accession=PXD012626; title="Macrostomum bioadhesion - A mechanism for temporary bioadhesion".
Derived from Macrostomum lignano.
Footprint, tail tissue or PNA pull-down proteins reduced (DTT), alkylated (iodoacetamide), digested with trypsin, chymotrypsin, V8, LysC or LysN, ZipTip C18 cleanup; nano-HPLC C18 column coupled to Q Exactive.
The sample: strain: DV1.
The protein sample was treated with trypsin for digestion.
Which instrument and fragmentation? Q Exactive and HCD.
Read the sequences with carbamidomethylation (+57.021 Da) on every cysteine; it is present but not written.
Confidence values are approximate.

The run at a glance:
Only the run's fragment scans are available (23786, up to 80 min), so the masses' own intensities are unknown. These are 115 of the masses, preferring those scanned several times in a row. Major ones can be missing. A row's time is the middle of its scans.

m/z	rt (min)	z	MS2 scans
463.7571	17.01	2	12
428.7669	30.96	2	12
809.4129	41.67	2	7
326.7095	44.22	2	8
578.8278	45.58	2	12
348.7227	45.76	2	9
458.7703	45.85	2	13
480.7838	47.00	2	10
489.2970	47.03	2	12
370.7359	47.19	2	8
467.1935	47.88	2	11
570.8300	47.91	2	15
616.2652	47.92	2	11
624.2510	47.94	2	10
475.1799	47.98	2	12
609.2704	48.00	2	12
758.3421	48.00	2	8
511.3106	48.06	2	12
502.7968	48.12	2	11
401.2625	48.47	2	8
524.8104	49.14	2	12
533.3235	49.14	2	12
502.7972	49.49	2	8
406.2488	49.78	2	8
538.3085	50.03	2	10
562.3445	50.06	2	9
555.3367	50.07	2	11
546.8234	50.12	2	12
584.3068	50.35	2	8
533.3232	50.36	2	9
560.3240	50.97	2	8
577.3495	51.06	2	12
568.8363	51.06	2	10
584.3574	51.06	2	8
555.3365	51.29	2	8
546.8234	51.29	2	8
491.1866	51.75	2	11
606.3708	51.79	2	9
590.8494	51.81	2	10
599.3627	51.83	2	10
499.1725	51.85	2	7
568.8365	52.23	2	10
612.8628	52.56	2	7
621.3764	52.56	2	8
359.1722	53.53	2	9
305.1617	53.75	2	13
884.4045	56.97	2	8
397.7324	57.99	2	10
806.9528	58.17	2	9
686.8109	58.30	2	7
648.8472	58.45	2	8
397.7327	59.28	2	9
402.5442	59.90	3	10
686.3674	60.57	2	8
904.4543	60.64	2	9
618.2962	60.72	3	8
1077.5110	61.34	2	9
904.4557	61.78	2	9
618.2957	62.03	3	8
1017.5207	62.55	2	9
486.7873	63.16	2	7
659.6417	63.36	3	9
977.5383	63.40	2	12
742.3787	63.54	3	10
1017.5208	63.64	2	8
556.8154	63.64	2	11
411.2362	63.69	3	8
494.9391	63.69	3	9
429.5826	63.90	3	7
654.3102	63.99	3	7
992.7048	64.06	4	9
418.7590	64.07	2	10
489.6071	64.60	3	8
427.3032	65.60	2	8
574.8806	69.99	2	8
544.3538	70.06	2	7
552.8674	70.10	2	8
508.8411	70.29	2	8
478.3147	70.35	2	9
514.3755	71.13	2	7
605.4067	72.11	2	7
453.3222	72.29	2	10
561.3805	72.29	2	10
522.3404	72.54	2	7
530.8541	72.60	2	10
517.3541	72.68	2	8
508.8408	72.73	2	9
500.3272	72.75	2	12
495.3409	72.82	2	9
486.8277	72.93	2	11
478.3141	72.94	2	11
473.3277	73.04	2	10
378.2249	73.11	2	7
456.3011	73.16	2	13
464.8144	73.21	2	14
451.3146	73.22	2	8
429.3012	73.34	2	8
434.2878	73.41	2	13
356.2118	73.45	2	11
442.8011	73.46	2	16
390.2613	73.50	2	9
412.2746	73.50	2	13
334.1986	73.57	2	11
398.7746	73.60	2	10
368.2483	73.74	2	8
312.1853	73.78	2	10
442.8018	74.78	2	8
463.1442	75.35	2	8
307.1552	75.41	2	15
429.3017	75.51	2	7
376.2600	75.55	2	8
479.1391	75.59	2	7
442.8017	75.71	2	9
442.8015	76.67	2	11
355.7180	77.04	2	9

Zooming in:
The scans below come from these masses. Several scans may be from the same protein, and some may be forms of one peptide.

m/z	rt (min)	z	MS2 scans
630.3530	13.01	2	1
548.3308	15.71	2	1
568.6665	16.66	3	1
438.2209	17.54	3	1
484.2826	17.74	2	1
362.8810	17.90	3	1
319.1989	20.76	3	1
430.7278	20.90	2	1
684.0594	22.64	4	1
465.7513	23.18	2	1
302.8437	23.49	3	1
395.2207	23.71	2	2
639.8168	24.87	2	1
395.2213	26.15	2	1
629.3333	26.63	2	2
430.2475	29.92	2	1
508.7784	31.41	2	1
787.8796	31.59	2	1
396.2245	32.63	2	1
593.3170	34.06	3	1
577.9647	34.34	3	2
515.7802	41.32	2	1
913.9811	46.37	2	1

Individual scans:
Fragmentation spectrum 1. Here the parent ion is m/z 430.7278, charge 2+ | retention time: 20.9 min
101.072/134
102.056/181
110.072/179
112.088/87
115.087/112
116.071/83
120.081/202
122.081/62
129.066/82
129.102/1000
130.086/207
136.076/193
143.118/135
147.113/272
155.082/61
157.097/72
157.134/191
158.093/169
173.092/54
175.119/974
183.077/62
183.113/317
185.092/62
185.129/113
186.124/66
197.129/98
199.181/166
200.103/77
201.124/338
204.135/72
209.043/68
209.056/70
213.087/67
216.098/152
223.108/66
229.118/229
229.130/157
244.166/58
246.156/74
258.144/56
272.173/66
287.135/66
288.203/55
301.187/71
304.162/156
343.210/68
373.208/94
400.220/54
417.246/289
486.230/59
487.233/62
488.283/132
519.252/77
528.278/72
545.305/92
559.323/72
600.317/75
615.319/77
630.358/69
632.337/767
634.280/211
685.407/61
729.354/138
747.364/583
Ranked matches: {"LDSQIER": "98%"}
From: Thioredoxin domain-containing protein 9 (BOX15_Mlig001878g2, A0A267GWH6)
Explained peaks: 175.119 -> y1 | 632.337 -> y5 | 747.364 -> y6 | 201.124 -> a2 | 417.246 -> y3 | 229.118 -> b2 | 102.056 -> E immonium | 158.093 -> y1-NH3 | 304.162 -> y2 | 729.354 -> y6-H2O | 101.072 -> Q immonium | 545.305 -> y4 | 112.088 -> R-NH3 immonium | 528.278 -> y4-NH3 | 287.135 -> y2-NH3 | 400.220 -> y3-NH3

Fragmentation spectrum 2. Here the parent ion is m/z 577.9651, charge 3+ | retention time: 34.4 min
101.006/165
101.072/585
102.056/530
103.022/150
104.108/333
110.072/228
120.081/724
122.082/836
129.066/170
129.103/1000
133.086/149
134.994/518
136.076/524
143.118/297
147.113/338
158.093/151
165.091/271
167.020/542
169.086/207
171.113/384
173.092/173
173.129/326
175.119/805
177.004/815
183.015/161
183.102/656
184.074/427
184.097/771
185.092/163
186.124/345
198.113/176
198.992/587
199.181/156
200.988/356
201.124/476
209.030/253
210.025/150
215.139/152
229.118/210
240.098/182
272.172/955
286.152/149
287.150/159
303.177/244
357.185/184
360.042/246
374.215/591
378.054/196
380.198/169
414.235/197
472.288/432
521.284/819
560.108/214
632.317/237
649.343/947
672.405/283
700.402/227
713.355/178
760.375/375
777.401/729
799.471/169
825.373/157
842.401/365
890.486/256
Ranked matches: {"GKLDGNQELQQFAQR": "99%"}
From: isocitrate dehydrogenase (NADP(+)) (A0A1I8IEN0)
Explained peaks: 649.343 -> y5 | 521.284 -> y4 | 175.119 -> y1 | 777.401 -> y6 | 120.081 -> F immonium | 374.215 -> y3 | 101.072 -> Q immonium | 102.056 -> E immonium | 760.375 -> y6-NH3 | 842.401 -> b8 | 186.124 -> b2 | 890.486 -> y7 | 303.177 -> y2 | 632.317 -> y5-NH3 | 414.235 -> b4 | 357.185 -> b7++ | 713.355 -> b7 | 825.373 -> b8-NH3 | 158.093 -> y1-NH3 | 286.152 -> y2-NH3

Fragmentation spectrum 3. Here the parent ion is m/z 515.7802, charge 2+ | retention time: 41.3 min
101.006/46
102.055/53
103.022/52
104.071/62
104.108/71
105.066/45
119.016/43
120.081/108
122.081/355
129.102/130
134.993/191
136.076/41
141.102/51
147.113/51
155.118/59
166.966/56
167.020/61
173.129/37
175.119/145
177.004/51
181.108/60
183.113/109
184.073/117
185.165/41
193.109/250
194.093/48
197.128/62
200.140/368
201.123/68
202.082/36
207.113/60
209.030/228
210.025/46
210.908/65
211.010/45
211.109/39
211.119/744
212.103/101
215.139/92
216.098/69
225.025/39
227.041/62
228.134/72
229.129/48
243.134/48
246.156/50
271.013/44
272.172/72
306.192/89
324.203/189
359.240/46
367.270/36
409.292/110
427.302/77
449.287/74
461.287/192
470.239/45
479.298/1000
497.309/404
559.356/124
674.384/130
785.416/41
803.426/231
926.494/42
Ranked matches: {"NLEDSLLAR": "99%"}
From: DHC_N2 domain-containing protein (A0A1I8JH23)
Explained peaks: 200.140 -> a2 | 803.426 -> y7 | 175.119 -> y1 | 674.384 -> y6 | 559.356 -> y5 | 228.134 -> b2 | 102.055 -> E immonium | 246.156 -> y2 | 229.129 -> y2-NH3 | 359.240 -> y3 | 211.109 -> b2-NH3

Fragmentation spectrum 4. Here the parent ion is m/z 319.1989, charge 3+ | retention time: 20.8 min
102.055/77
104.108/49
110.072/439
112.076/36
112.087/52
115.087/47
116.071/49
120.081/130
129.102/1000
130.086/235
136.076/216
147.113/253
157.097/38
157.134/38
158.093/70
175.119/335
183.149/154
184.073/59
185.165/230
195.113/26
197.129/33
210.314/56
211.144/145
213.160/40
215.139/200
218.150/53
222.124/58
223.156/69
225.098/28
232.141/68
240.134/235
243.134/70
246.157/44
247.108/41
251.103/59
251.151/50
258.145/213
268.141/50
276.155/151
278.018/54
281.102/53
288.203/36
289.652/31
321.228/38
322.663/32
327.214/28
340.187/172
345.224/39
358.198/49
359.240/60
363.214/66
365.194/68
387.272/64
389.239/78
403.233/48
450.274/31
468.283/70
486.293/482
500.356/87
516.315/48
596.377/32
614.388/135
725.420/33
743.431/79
Ranked matches: {"VLEKPLEK": "99%"}
From: DHC_N2 domain-containing protein (A0A1I8JH23)
Explained peaks: 129.102 -> y1-H2O | 486.293 -> y4 | 147.113 -> y1 | 130.086 -> y1-NH3 | 185.165 -> a2 | 258.145 -> y2-H2O | 340.187 -> internal PLE | 276.155 -> y2 | 614.388 -> y5 | 743.431 -> y6 | 389.239 -> y3 | 102.055 -> E immonium | 468.283 -> y4-H2O | 363.214 -> y6-H2O++ | 213.160 -> b2 | 725.420 -> y6-H2O | 596.377 -> y5-H2O

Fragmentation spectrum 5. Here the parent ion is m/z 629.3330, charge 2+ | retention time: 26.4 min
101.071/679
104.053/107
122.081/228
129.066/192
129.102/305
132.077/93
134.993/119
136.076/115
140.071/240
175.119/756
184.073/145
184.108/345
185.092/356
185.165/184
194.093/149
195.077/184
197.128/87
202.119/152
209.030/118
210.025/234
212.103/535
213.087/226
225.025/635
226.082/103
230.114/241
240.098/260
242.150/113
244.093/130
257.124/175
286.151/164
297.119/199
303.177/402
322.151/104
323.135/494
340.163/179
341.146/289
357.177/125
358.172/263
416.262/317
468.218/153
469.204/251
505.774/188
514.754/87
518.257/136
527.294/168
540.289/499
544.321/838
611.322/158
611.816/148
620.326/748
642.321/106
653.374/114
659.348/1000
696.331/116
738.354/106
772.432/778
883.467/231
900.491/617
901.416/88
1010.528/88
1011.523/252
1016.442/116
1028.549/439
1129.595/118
Ranked matches: {"QTQQLDQLQR": "99%"}
From: CHCH domain-containing protein (BOX15_Mlig027400g2, A0A267DB49)
Explained peaks: 659.348 -> y5 | 544.321 -> y4 | 772.432 -> y6 | 175.119 -> y1 | 620.326 -> parent-H2O++ | 101.071 -> a1 | 900.491 -> y7 | 212.103 -> b2-H2O | 1028.549 -> y8 | 303.177 -> y2 | 416.262 -> y3 | 341.146 -> b3-NH3 | 358.172 -> b3 | 1011.523 -> y8-NH3 | 469.204 -> b4-NH3 | 230.114 -> b2 | 883.467 -> y7-NH3 | 213.087 -> b2-NH3 | 505.774 -> y8-H2O++ | 340.163 -> b3-H2O | 257.124 -> internal QQ | 527.294 -> y4-NH3 | 286.151 -> y2-NH3 | 468.218 -> b4-H2O | 202.119 -> a2 | 244.093 -> internal DQ | 357.177 -> internal QLD | 1129.595 -> y9 | 696.331 -> b6-H2O | 242.150 -> internal QL | 642.321 -> y5-NH3

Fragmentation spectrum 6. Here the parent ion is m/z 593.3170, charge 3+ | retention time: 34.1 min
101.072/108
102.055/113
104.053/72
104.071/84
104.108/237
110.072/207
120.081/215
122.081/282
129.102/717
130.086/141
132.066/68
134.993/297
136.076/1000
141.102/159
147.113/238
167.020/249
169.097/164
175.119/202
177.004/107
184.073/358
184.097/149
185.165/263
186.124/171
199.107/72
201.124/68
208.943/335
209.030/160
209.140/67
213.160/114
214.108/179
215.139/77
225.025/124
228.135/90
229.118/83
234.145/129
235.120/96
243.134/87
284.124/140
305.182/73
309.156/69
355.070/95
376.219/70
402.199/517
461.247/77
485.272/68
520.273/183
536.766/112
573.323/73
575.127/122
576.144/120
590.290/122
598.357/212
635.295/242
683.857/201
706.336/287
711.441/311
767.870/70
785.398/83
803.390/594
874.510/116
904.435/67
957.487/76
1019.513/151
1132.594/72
Ranked matches: {"AGKVELLYTPADGSAASK": "99%"}
From: isocitrate dehydrogenase (NADP(+)) (A0A1I8IEN0)
Explained peaks: 136.076 -> Y immonium | 129.102 -> y1-H2O | 803.390 -> y9 | 402.199 -> y9++ | 711.441 -> b7 | 706.336 -> y8 | 635.295 -> y7 | 147.113 -> y1 | 120.081 -> b3-H2O++ | 598.357 -> b6 | 520.273 -> y6 | 130.086 -> y1-NH3 | 284.124 -> internal PAD | 234.145 -> y2 | 874.510 -> b8 | 102.055 -> E immonium | 101.072 -> a2 | 305.182 -> y3 | 376.219 -> y4 | 485.272 -> b5 | 904.435 -> y10

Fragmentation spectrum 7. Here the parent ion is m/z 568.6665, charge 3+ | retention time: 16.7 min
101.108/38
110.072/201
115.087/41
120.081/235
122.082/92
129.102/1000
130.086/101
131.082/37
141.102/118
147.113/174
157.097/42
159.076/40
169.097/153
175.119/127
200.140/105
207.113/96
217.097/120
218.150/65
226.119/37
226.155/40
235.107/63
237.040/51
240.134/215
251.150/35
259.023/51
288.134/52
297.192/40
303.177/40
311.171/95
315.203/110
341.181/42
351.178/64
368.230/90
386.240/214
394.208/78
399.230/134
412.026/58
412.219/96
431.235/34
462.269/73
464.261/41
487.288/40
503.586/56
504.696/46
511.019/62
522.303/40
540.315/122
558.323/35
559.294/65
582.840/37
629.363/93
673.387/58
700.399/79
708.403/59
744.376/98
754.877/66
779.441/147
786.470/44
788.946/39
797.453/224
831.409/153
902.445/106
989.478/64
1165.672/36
Ranked matches: {"KPAAATPAAKPAAATPAAK": "99%"}
From: RRM domain-containing protein (BOX15_Mlig016750g3, A0A267E087)
Explained peaks: 129.102 -> y1-H2O | 797.453 -> y9 | 240.134 -> internal PAA | 386.240 -> y4 | 147.113 -> y1 | 779.441 -> b9 | 399.230 -> y9++ | 540.315 -> b6 | 200.140 -> y2-H2O | 130.086 -> y1-NH3 | 412.219 -> internal PAAAT | 311.171 -> internal PAAA | 629.363 -> y7 | 368.230 -> b4 | 700.399 -> y8 | 218.150 -> y2 | 708.403 -> b8 | 341.181 -> internal AATP | 226.155 -> b2 | 522.303 -> b6-H2O | 297.192 -> b3 | 487.288 -> y5 | 101.108 -> a1 | 582.840 -> y13++ | 558.323 -> y6

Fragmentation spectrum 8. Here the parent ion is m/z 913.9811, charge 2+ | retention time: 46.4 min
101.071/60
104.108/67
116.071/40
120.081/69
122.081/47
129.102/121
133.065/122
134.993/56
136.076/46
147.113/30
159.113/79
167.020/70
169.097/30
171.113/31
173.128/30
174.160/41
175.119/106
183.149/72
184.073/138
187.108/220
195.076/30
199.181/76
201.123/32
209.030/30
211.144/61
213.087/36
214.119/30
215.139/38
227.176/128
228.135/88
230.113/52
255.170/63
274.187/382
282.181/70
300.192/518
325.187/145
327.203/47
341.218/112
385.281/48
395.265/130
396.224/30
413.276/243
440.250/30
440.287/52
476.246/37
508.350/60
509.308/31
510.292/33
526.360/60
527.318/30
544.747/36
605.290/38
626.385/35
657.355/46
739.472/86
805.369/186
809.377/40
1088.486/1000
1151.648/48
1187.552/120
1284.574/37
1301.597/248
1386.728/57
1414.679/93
Ranked matches: {"SVILLNVPADAEESDVR": "99%"}
From: RRM domain-containing protein (BOX15_Mlig016750g3, A0A267E087)
Explained peaks: 1088.486 -> y10 | 300.192 -> b3 | 274.187 -> y2 | 1301.597 -> y12 | 413.276 -> b4 | 187.108 -> b2 | 805.369 -> y7 | 395.265 -> b4-H2O | 227.176 -> internal IL | 1187.552 -> y11 | 341.218 -> internal LLN | 175.119 -> y1 | 1414.679 -> y13 | 228.135 -> internal LN | 739.472 -> b7 | 159.113 -> a2 | 199.181 -> internal IL-CO | 282.181 -> b3-H2O | 508.350 -> b5-H2O | 526.360 -> b5 | 440.287 -> internal LLNV | 385.281 -> a4 | 327.203 -> internal LNV | 605.290 -> y5 | 1284.574 -> y12-NH3 | 476.246 -> y4 | 544.747 -> y10++ | 214.119 -> internal NV | 169.097 -> b2-H2O

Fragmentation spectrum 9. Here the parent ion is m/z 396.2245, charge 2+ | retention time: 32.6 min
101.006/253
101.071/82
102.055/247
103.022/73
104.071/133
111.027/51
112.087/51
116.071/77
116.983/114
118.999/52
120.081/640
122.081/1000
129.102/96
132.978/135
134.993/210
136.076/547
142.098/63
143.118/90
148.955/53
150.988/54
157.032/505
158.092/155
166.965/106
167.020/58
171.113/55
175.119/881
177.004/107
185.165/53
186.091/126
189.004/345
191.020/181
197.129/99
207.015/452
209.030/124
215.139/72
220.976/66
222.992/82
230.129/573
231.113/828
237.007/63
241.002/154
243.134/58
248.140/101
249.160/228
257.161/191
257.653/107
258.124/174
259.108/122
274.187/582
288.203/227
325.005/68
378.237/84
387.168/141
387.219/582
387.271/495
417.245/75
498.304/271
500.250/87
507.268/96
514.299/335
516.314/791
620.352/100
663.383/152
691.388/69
Ranked matches: {"GAFDLLR": "65%", "anything else": "35%"}
From: Ubiquitin-like domain-containing protein (A0A1I8FLL5), if the peptide is right
Explained peaks: 175.119 -> y1 | 516.314 -> y4 | 120.081 -> F immonium | 387.219 -> parent-H2O++ | 498.304 -> y4-H2O | 288.203 -> y2 | 258.124 -> b3-H2O | 158.092 -> y1-NH3 | 663.383 -> y5 | 248.140 -> a3 | 101.071 -> a2 | 112.087 -> R-NH3 immonium

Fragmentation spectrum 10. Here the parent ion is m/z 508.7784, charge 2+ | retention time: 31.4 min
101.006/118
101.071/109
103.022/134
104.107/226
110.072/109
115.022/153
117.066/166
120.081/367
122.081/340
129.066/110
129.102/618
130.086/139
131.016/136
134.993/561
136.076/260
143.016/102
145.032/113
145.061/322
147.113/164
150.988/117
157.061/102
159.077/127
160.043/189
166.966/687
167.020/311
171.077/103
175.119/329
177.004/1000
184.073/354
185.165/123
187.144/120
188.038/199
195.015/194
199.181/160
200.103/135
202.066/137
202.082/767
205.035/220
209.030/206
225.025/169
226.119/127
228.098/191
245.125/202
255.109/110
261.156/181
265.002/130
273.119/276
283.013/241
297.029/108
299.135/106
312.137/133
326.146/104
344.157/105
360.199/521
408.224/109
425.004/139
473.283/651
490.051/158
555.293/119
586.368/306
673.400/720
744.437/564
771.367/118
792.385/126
Ranked matches: {"SGGAASILGAGR": "99%"}
From: Thioredoxin domain-containing protein 9 (BOX15_Mlig001878g2, A0A267GWH6)
Explained peaks: 202.082 -> b3 | 673.400 -> y7 | 473.283 -> y5 | 744.437 -> y8 | 360.199 -> y4 | 184.073 -> b3-H2O | 175.119 -> y1 | 145.061 -> b2 | 586.368 -> y6 | 273.119 -> b4 | 245.125 -> a4 | 117.066 -> a2 | 200.103 -> internal GAA | 255.109 -> b4-H2O | 344.157 -> b5 | 326.146 -> b5-H2O

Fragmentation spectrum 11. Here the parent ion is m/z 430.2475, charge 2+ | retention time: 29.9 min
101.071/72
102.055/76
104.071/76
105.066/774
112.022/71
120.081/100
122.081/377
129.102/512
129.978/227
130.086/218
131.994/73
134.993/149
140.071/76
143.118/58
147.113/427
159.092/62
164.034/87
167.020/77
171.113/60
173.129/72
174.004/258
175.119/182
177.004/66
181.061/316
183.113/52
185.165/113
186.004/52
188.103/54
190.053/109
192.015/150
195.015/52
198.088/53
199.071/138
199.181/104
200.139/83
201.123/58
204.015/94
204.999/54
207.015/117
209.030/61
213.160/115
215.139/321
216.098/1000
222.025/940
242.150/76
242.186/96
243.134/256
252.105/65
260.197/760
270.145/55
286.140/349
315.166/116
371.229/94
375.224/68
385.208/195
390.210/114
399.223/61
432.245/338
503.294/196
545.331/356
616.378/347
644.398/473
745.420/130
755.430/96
Ranked matches: {"SQVLGDLK": "98%"}
From: alanine transaminase (A0A1I8ICK6)
Explained peaks: 216.098 -> b2 | 260.197 -> y2 | 129.102 -> y1-H2O | 644.398 -> y6 | 147.113 -> y1 | 545.331 -> y5 | 286.140 -> internal LGD | 432.245 -> y4 | 130.086 -> y1-NH3 | 385.208 -> internal VLGD | 199.071 -> b2-NH3 | 315.166 -> b3 | 755.430 -> y7-NH3 | 242.186 -> y2-H2O | 101.071 -> Q immonium | 375.224 -> y3 | 399.223 -> internal LGDL | 188.103 -> a2 | 198.088 -> b2-H2O

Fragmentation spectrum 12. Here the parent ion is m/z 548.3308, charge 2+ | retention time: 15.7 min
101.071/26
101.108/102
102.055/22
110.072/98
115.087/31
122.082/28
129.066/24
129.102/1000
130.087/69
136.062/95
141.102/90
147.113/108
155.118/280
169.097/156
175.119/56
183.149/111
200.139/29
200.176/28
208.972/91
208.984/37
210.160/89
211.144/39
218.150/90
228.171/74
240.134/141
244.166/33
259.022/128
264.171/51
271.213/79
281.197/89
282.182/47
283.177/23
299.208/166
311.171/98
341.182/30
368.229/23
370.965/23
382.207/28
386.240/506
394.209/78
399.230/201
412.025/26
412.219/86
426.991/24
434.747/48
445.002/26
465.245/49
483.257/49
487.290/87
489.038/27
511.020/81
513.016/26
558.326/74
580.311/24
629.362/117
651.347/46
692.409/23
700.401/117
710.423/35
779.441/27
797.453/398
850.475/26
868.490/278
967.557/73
Ranked matches: {"KVAPAAATPAAK": "99%"}
From: RRM domain-containing protein (BOX15_Mlig016750g3, A0A267E087)
Explained peaks: 129.102 -> y1-H2O | 386.240 -> y4 | 797.453 -> y9 | 868.490 -> y10 | 399.230 -> y9++ | 299.208 -> b3 | 169.097 -> internal AP | 240.134 -> internal APA | 700.401 -> y8 | 629.362 -> y7 | 147.113 -> y1 | 101.108 -> a1 | 311.171 -> internal APAA | 218.150 -> y2 | 141.102 -> internal AP-CO | 281.197 -> b3-H2O | 210.160 -> b2-H2O | 487.290 -> y5 | 412.219 -> internal PAAAT | 271.213 -> a3 | 228.171 -> b2 | 558.326 -> y6 | 967.557 -> y11 | 130.087 -> y1-NH3 | 434.747 -> y10++ | 282.182 -> b3-NH3 | 211.144 -> b2-NH3 | 710.423 -> b8 | 341.182 -> internal AATP | 200.139 -> y2-H2O | 200.176 -> a2 | 779.441 -> y9-H2O | 850.475 -> y10-H2O | 368.229 -> y4-H2O | 692.409 -> b8-H2O

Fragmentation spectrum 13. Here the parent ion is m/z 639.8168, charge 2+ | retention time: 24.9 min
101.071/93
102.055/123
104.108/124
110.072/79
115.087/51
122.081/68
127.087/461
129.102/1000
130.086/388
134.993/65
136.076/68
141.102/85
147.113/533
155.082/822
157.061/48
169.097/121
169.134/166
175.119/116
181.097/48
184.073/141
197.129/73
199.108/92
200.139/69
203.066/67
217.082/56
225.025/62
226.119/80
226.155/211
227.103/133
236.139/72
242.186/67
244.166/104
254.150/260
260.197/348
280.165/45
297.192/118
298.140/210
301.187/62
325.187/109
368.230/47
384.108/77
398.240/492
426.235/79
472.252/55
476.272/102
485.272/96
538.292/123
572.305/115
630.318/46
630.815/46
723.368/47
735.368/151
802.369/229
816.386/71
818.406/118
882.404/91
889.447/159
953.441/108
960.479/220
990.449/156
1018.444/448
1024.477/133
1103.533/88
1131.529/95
Ranked matches: {"GPVAAM[Oxidation]YSSPGPK as its M+1 isotope": "99%"}
From: Uncharacterized protein (BOX15_Mlig006571g1, A0A267GHA7)
Explained peaks: 129.102 -> y1-H2O | 155.082 -> b2 | 147.113 -> y1 | 398.240 -> y4 | 127.087 -> a2 | 130.086 -> y1-NH3 | 254.150 -> b3 | 960.479 -> y10-CH4SO | 226.155 -> a3 | 169.134 -> internal PV-CO | 889.447 -> y9-CH4SO | 735.368 -> y7 | 1024.477 -> y10 | 297.192 -> a4 | 818.406 -> y8-CH4SO | 572.305 -> y6 | 325.187 -> b4 | 953.441 -> y9 | 244.166 -> y2 | 485.272 -> y5 | 882.404 -> y8 | 197.129 -> internal PV | 236.139 -> b3-H2O | 816.386 -> b9-CH4SO | 136.076 -> Y immonium | 301.187 -> y3

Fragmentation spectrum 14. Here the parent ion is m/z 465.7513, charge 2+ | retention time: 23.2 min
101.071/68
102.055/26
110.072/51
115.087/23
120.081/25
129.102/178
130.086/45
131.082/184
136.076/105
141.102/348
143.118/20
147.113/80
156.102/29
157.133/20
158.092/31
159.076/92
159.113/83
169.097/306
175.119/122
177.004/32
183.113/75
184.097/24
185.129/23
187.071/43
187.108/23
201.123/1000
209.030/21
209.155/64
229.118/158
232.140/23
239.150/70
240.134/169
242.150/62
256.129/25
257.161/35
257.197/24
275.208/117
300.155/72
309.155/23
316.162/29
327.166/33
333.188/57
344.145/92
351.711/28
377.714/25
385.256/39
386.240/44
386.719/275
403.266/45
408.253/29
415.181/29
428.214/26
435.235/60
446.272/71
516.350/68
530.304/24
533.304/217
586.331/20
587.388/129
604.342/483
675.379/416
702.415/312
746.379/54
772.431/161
Ranked matches: {"SAPAASLTGR": "90%"}
From: Uncharacterized protein (BOX15_Mlig006571g1, A0A267GHA7)
Explained peaks: 604.342 -> y6 | 675.379 -> y7 | 386.719 -> y8++ | 533.304 -> y5 | 131.082 -> a2 | 240.134 -> internal APA | 772.431 -> y8 | 175.119 -> y1 | 159.076 -> b2 | 446.272 -> y4 | 333.188 -> y3 | 327.166 -> b4 | 158.092 -> y1-NH3 | 316.162 -> y3-NH3 | 256.129 -> b3 | 377.714 -> y8-H2O++ | 309.155 -> b4-H2O | 232.140 -> y2 | 586.331 -> y6-H2O

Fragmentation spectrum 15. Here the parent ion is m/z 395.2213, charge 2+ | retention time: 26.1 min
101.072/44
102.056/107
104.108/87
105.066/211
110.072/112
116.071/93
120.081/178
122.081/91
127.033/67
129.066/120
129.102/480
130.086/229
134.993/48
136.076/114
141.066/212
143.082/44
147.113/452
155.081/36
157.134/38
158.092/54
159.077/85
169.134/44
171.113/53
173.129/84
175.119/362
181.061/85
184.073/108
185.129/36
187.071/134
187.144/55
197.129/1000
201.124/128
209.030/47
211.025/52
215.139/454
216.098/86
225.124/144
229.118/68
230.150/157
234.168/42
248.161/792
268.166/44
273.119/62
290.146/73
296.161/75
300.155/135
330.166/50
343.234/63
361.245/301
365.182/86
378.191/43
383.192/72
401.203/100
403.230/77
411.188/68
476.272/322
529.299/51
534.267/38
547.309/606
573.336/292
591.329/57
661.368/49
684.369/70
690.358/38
Ranked matches: {"ELADITK": "95%"}
From: E2 ubiquitin-conjugating enzyme (A0A1I8H8E7)
Explained peaks: 248.161 -> y2 | 547.309 -> y5 | 129.102 -> y1-H2O | 215.139 -> a2 | 147.113 -> y1 | 476.272 -> y4 | 361.245 -> y3 | 130.086 -> y1-NH3 | 230.150 -> y2-H2O | 225.124 -> b2-H2O | 300.155 -> internal LAD | 102.056 -> a1 | 401.203 -> internal ADIT | 296.161 -> b3-H2O | 411.188 -> b4-H2O | 343.234 -> y3-H2O | 529.299 -> y5-H2O | 330.166 -> internal DIT

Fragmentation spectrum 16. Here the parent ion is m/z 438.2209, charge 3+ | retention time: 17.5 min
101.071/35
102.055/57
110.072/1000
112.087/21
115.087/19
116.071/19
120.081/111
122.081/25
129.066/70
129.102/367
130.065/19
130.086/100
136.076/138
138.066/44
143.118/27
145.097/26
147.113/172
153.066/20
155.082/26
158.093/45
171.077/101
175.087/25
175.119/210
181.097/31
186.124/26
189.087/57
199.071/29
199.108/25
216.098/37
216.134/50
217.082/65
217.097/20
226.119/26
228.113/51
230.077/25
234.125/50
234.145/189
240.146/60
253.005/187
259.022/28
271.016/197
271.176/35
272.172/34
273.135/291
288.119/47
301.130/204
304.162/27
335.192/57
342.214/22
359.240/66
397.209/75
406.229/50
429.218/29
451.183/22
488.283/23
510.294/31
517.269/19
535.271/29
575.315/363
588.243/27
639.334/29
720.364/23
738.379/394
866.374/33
Ranked matches: {"TDNTNKEIYSK": "90%"}
From: Uncharacterized protein (BOX15_Mlig006571g1, A0A267GHA7)
Explained peaks: 129.102 -> y1-H2O | 234.145 -> y2 | 147.113 -> y1 | 136.076 -> Y immonium | 130.086 -> y1-NH3 | 397.209 -> y3 | 217.082 -> b2 | 189.087 -> a2 | 102.055 -> E immonium | 216.134 -> y2-H2O | 510.294 -> y4 | 199.071 -> b2-H2O | 639.334 -> y5 | 199.108 -> y3++
Likely co-fragmented peptide: NFGKDTDEATSK (3+), giving 335.192 -> y3 | 406.229 -> y4 | 535.271 -> y5 | 866.374 -> y8

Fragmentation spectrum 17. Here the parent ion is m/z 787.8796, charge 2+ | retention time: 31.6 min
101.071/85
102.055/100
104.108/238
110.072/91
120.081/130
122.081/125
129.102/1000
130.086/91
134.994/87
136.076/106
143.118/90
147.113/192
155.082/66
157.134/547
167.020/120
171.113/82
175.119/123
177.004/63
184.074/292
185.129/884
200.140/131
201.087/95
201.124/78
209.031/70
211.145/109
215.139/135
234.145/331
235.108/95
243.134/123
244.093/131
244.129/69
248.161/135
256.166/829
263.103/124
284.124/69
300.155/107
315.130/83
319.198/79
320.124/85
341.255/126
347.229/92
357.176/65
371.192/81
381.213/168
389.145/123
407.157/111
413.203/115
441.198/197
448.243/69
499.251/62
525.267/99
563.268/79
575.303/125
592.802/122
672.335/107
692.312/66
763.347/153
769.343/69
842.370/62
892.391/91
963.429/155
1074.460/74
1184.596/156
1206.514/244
Ranked matches: unassigned

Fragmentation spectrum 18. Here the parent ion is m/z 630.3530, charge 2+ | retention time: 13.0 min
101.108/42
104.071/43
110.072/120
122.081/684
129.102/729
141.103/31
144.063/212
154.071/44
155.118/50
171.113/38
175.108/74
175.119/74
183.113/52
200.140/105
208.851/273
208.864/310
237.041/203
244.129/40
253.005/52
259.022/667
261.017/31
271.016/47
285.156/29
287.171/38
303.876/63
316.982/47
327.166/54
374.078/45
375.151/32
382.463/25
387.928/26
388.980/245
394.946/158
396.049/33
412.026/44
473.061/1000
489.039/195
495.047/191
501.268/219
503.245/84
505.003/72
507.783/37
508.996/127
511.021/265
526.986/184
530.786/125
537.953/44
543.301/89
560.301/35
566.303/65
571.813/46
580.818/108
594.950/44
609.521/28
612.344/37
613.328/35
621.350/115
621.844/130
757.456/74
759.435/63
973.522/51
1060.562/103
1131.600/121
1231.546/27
Ranked matches: {"KASTDKKPTGAGV": "99%"}
From: UspA domain-containing protein (BOX15_Mlig007376g1, A0A267EDN8)
Explained peaks: 501.268 -> y6 | 621.844 -> parent-NH3++ | 530.786 -> y11++ | 1131.600 -> y12 | 621.350 -> parent-H2O++ | 200.140 -> b2 | 1060.562 -> y11 | 543.301 -> b11++ | 503.245 -> b5 | 175.108 -> y2 | 757.456 -> y8 | 566.303 -> y12++ | 759.435 -> b7 | 327.166 -> internal PTGA | 183.113 -> b2-NH3 | 973.522 -> y10 | 571.813 -> b12++ | 101.108 -> a1 | 287.171 -> b3 | 507.783 -> b10++ | 613.328 -> b6-H2O | 375.151 -> internal ASTD | 285.156 -> y4-H2O

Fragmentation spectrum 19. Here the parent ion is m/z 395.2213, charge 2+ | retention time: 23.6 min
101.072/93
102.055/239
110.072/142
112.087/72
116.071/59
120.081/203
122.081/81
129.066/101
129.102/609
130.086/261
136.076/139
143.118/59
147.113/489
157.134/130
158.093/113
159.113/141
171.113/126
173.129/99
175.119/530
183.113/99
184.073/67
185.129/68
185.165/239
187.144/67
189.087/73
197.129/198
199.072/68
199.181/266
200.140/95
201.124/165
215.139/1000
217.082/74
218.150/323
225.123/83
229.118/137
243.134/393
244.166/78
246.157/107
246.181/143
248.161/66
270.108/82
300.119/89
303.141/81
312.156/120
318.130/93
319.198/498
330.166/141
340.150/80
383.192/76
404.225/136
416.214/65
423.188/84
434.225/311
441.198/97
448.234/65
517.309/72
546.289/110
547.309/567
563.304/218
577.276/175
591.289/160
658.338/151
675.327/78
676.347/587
Ranked matches: {"IEIDTAK": "98%"}
From: RRM domain-containing protein (BOX15_Mlig016750g3, A0A267E087)
Explained peaks: 215.139 -> a2 | 129.102 -> y1-H2O | 676.347 -> y6 | 547.309 -> y5 | 319.198 -> y3 | 147.113 -> y1 | 243.134 -> b2 | 218.150 -> y2 | 434.225 -> y4 | 130.086 -> y1-NH3 | 102.055 -> E immonium | 201.124 -> y2-NH3 | 658.338 -> y6-H2O | 330.166 -> y6-NH3++ | 229.118 -> internal ID | 200.140 -> y2-H2O | 225.123 -> b2-H2O | 217.082 -> internal DT | 189.087 -> internal DT-CO | 199.072 -> internal DT-H2O | 416.214 -> y4-H2O

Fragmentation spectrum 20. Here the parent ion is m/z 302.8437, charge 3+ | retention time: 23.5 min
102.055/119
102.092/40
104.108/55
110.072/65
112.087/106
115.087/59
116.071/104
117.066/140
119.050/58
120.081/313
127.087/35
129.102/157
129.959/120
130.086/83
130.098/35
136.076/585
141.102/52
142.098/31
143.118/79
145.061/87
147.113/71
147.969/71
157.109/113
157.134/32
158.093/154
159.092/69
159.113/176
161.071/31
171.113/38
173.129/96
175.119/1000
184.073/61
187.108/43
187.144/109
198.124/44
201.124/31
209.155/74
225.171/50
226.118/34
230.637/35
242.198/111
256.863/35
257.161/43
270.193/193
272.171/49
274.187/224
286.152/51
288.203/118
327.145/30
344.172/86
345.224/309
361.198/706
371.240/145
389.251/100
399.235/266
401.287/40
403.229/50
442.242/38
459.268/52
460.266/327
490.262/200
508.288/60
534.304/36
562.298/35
Ranked matches: {"RLEYAVR": "95%"}
From: alanine transaminase (A0A1I8ICK6)
Explained peaks: 175.119 -> y1 | 136.076 -> Y immonium | 345.224 -> y3 | 399.235 -> b3 | 274.187 -> y2 | 270.193 -> b2 | 158.093 -> y1-NH3 | 371.240 -> a3 | 102.055 -> E immonium | 157.109 -> y1-H2O | 242.198 -> a2 | 112.087 -> R-NH3 immonium | 508.288 -> y4 | 257.161 -> y2-NH3 | 534.304 -> a4 | 127.087 -> b2-NH3++ | 562.298 -> b4

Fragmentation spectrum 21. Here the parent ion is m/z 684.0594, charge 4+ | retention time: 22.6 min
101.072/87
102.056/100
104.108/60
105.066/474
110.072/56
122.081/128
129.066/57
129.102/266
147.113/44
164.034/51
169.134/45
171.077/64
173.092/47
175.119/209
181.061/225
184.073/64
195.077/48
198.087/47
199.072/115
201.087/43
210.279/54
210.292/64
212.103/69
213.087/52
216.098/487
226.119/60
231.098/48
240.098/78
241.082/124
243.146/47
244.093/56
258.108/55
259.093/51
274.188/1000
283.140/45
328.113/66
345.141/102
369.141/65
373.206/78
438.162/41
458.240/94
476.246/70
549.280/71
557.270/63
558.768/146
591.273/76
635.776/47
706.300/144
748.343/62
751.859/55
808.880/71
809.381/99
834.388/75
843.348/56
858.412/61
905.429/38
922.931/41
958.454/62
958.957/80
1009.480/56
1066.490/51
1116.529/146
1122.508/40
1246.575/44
Ranked matches: {"SQEEQDTAEVNKEEPNAKDDSDVR": "99%"}
From: Ig-like domain-containing protein (BOX15_Mlig033367g1, A0A267GPN2)
Explained peaks: 274.188 -> y2 | 216.098 -> b2 | 175.119 -> y1 | 1116.529 -> y10 | 558.768 -> y10++ | 706.300 -> y6 | 241.082 -> internal EE-H2O | 199.072 -> b2-NH3 | 345.141 -> b3 | 102.056 -> E immonium | 809.381 -> y14++ M+1 | 458.240 -> y4-H2O | 101.072 -> Q immonium | 958.957 -> y17++ M+1 | 240.098 -> internal QE-H2O | 591.273 -> y5 | 834.388 -> y7 | 808.880 -> y14++ | 476.246 -> y4 | 212.103 -> internal PN | 328.113 -> b3-NH3 | 958.454 -> y17++ | 858.412 -> y15++ | 244.093 -> internal QD | 258.108 -> internal QE | 751.859 -> y13++ | 1066.490 -> y19++ | 259.093 -> internal EE | 231.098 -> internal EE-CO | 198.087 -> b2-H2O | 243.146 -> internal NK | 173.092 -> internal TA | 283.140 -> internal PNA | 201.087 -> internal AE | 922.931 -> y16++ | 905.429 -> y8

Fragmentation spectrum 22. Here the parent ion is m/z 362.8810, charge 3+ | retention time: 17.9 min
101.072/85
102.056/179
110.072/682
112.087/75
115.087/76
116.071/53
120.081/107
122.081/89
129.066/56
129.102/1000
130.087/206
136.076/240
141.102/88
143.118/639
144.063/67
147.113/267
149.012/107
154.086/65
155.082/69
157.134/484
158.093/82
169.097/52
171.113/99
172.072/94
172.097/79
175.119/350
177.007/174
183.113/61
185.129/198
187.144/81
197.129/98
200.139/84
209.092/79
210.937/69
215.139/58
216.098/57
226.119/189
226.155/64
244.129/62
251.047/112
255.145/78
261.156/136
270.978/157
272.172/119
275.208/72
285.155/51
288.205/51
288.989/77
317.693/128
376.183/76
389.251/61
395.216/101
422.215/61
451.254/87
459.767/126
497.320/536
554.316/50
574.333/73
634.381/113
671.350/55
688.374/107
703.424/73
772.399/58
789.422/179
Ranked matches: {"IALTNNANKK": "99%"}
From: RRM domain-containing protein (BOX15_Mlig016750g3, A0A267E087)
Explained peaks: 129.102 -> y1-H2O | 157.134 -> a2 | 147.113 -> y1 | 130.087 -> y1-NH3 | 185.129 -> b2 | 789.422 -> y7 | 688.374 -> y6 | 395.216 -> y7++ | 574.333 -> y5 | 275.208 -> y2 | 389.251 -> y3 | 772.399 -> y7-NH3 | 671.350 -> y6-NH3

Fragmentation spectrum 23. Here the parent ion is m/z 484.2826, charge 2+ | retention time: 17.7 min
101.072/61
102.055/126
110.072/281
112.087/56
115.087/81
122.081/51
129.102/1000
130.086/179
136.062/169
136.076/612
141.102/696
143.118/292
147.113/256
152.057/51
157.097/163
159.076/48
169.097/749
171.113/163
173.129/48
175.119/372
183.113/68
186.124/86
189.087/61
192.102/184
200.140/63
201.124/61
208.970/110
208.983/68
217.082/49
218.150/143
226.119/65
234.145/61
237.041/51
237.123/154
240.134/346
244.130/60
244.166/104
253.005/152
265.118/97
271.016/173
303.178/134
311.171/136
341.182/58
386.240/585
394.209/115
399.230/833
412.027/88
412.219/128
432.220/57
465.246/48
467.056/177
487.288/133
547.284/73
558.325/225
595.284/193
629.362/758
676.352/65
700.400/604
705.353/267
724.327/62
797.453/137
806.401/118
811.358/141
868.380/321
Against scan 12, the neutral mass is about 128.10 Da lighter. Recurring here: scan 12's y2, y4, y5, y6, y7, y8, y9 and y9++. Shifted by that mass: that scan's b3 to 171.113 (b2 here).
Ranked matches: {"VAPAAATPAAK": "99%"}
From: RRM domain-containing protein (BOX15_Mlig016750g3, A0A267E087)
Explained peaks: 129.102 -> y1-H2O | 399.230 -> y9++ | 629.362 -> y7 | 700.400 -> y8 | 386.240 -> y4 | 240.134 -> internal APA | 143.118 -> a2 | 147.113 -> y1 | 558.325 -> y6 | 130.086 -> y1-NH3 | 171.113 -> b2 | 218.150 -> y2 | 797.453 -> y9 | 311.171 -> internal APAA | 487.288 -> y5 | 412.219 -> internal PAAAT | 226.119 -> internal AAT-H2O | 200.140 -> y2-H2O | 201.124 -> y2-NH3 | 244.130 -> internal AAT | 341.182 -> internal AATP

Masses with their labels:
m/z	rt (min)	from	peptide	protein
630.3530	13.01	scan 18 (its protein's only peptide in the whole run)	KASTDKKPTGAGV	UspA domain-containing protein (A0A267EDN8) (rests on one peptide)
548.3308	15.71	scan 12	KVAPAAATPAAK	RRM domain-containing protein (A0A267E087)
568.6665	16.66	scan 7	KPAAATPAAKPAAATPAAK	RRM domain-containing protein (A0A267E087)
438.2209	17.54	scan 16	TDNTNKEIYSK	Uncharacterized protein (A0A267GHA7)
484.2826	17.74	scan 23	VAPAAATPAAK	RRM domain-containing protein (A0A267E087)
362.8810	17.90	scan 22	IALTNNANKK	RRM domain-containing protein (A0A267E087)
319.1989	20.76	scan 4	VLEKPLEK	DHC_N2 domain-containing protein (A0A1I8JH23)
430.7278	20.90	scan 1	LDSQIER	Thioredoxin domain-containing protein 9 (A0A267GWH6)
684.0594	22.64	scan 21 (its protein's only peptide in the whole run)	SQEEQDTAEVNKEEPNAKDDSDVR	Ig-like domain-containing protein (A0A267GPN2) (rests on one peptide)
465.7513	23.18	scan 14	SAPAASLTGR	Uncharacterized protein (A0A267GHA7)
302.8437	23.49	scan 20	RLEYAVR	alanine transaminase (A0A1I8ICK6)
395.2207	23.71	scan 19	IEIDTAK	RRM domain-containing protein (A0A267E087)
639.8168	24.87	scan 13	GPVAAM[Oxidation]YSSPGPK as its M+1 isotope	Uncharacterized protein (A0A267GHA7)
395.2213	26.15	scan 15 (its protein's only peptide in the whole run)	ELADITK	E2 ubiquitin-conjugating enzyme (A0A1I8H8E7) (rests on one peptide)
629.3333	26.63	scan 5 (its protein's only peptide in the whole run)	QTQQLDQLQR	CHCH domain-containing protein (A0A267DB49) (rests on one peptide)
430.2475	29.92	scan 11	SQVLGDLK	alanine transaminase (A0A1I8ICK6)
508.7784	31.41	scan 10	SGGAASILGAGR	Thioredoxin domain-containing protein 9 (A0A267GWH6)
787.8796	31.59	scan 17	unlabelled	-
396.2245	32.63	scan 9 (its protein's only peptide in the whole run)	GAFDLLR (uncertain)	Ubiquitin-like domain-containing protein (A0A1I8FLL5), if the peptide is right (rests on one peptide)
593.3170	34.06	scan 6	AGKVELLYTPADGSAASK	isocitrate dehydrogenase (NADP(+)) (A0A1I8IEN0)
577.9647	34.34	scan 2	GKLDGNQELQQFAQR	isocitrate dehydrogenase (NADP(+)) (A0A1I8IEN0)
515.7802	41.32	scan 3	NLEDSLLAR	DHC_N2 domain-containing protein (A0A1I8JH23)
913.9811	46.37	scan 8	SVILLNVPADAEESDVR	RRM domain-containing protein (A0A267E087)

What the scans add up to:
- Scans 1 and 10: 2 peptides of Thioredoxin domain-containing protein 9 (BOX15_Mlig001878g2, A0A267GWH6). These scans cover residues 26-32 and 203-214 of its 232 residues.
- Scans 2 and 6: 2 peptides of isocitrate dehydrogenase (NADP(+)) (A0A1I8IEN0). These scans cover residues 256-273 and 451-465 of its 832 residues.
- Scans 3 and 4: 2 peptides of DHC_N2 domain-containing protein (A0A1I8JH23). These scans cover residues 2004-2011 and 3087-3095 of its 3957 residues.
- Scans 7, 8, 12, 19, 22 and 23: 6 peptides of RRM domain-containing protein (BOX15_Mlig016750g3, A0A267E087). These scans cover residues 101-119, 382-393, 421-430, 561-577 and 789-795 of its 805 residues.
- Scans 11 and 20: 2 peptides of alanine transaminase (A0A1I8ICK6). These scans cover residues 371-378 and 536-542 of its 974 residues.
- Scans 13, 14 and 16: 3 peptides of Uncharacterized protein (BOX15_Mlig006571g1, A0A267GHA7). These scans cover residues 11-23, 105-115 and 155-164 of its 255 residues.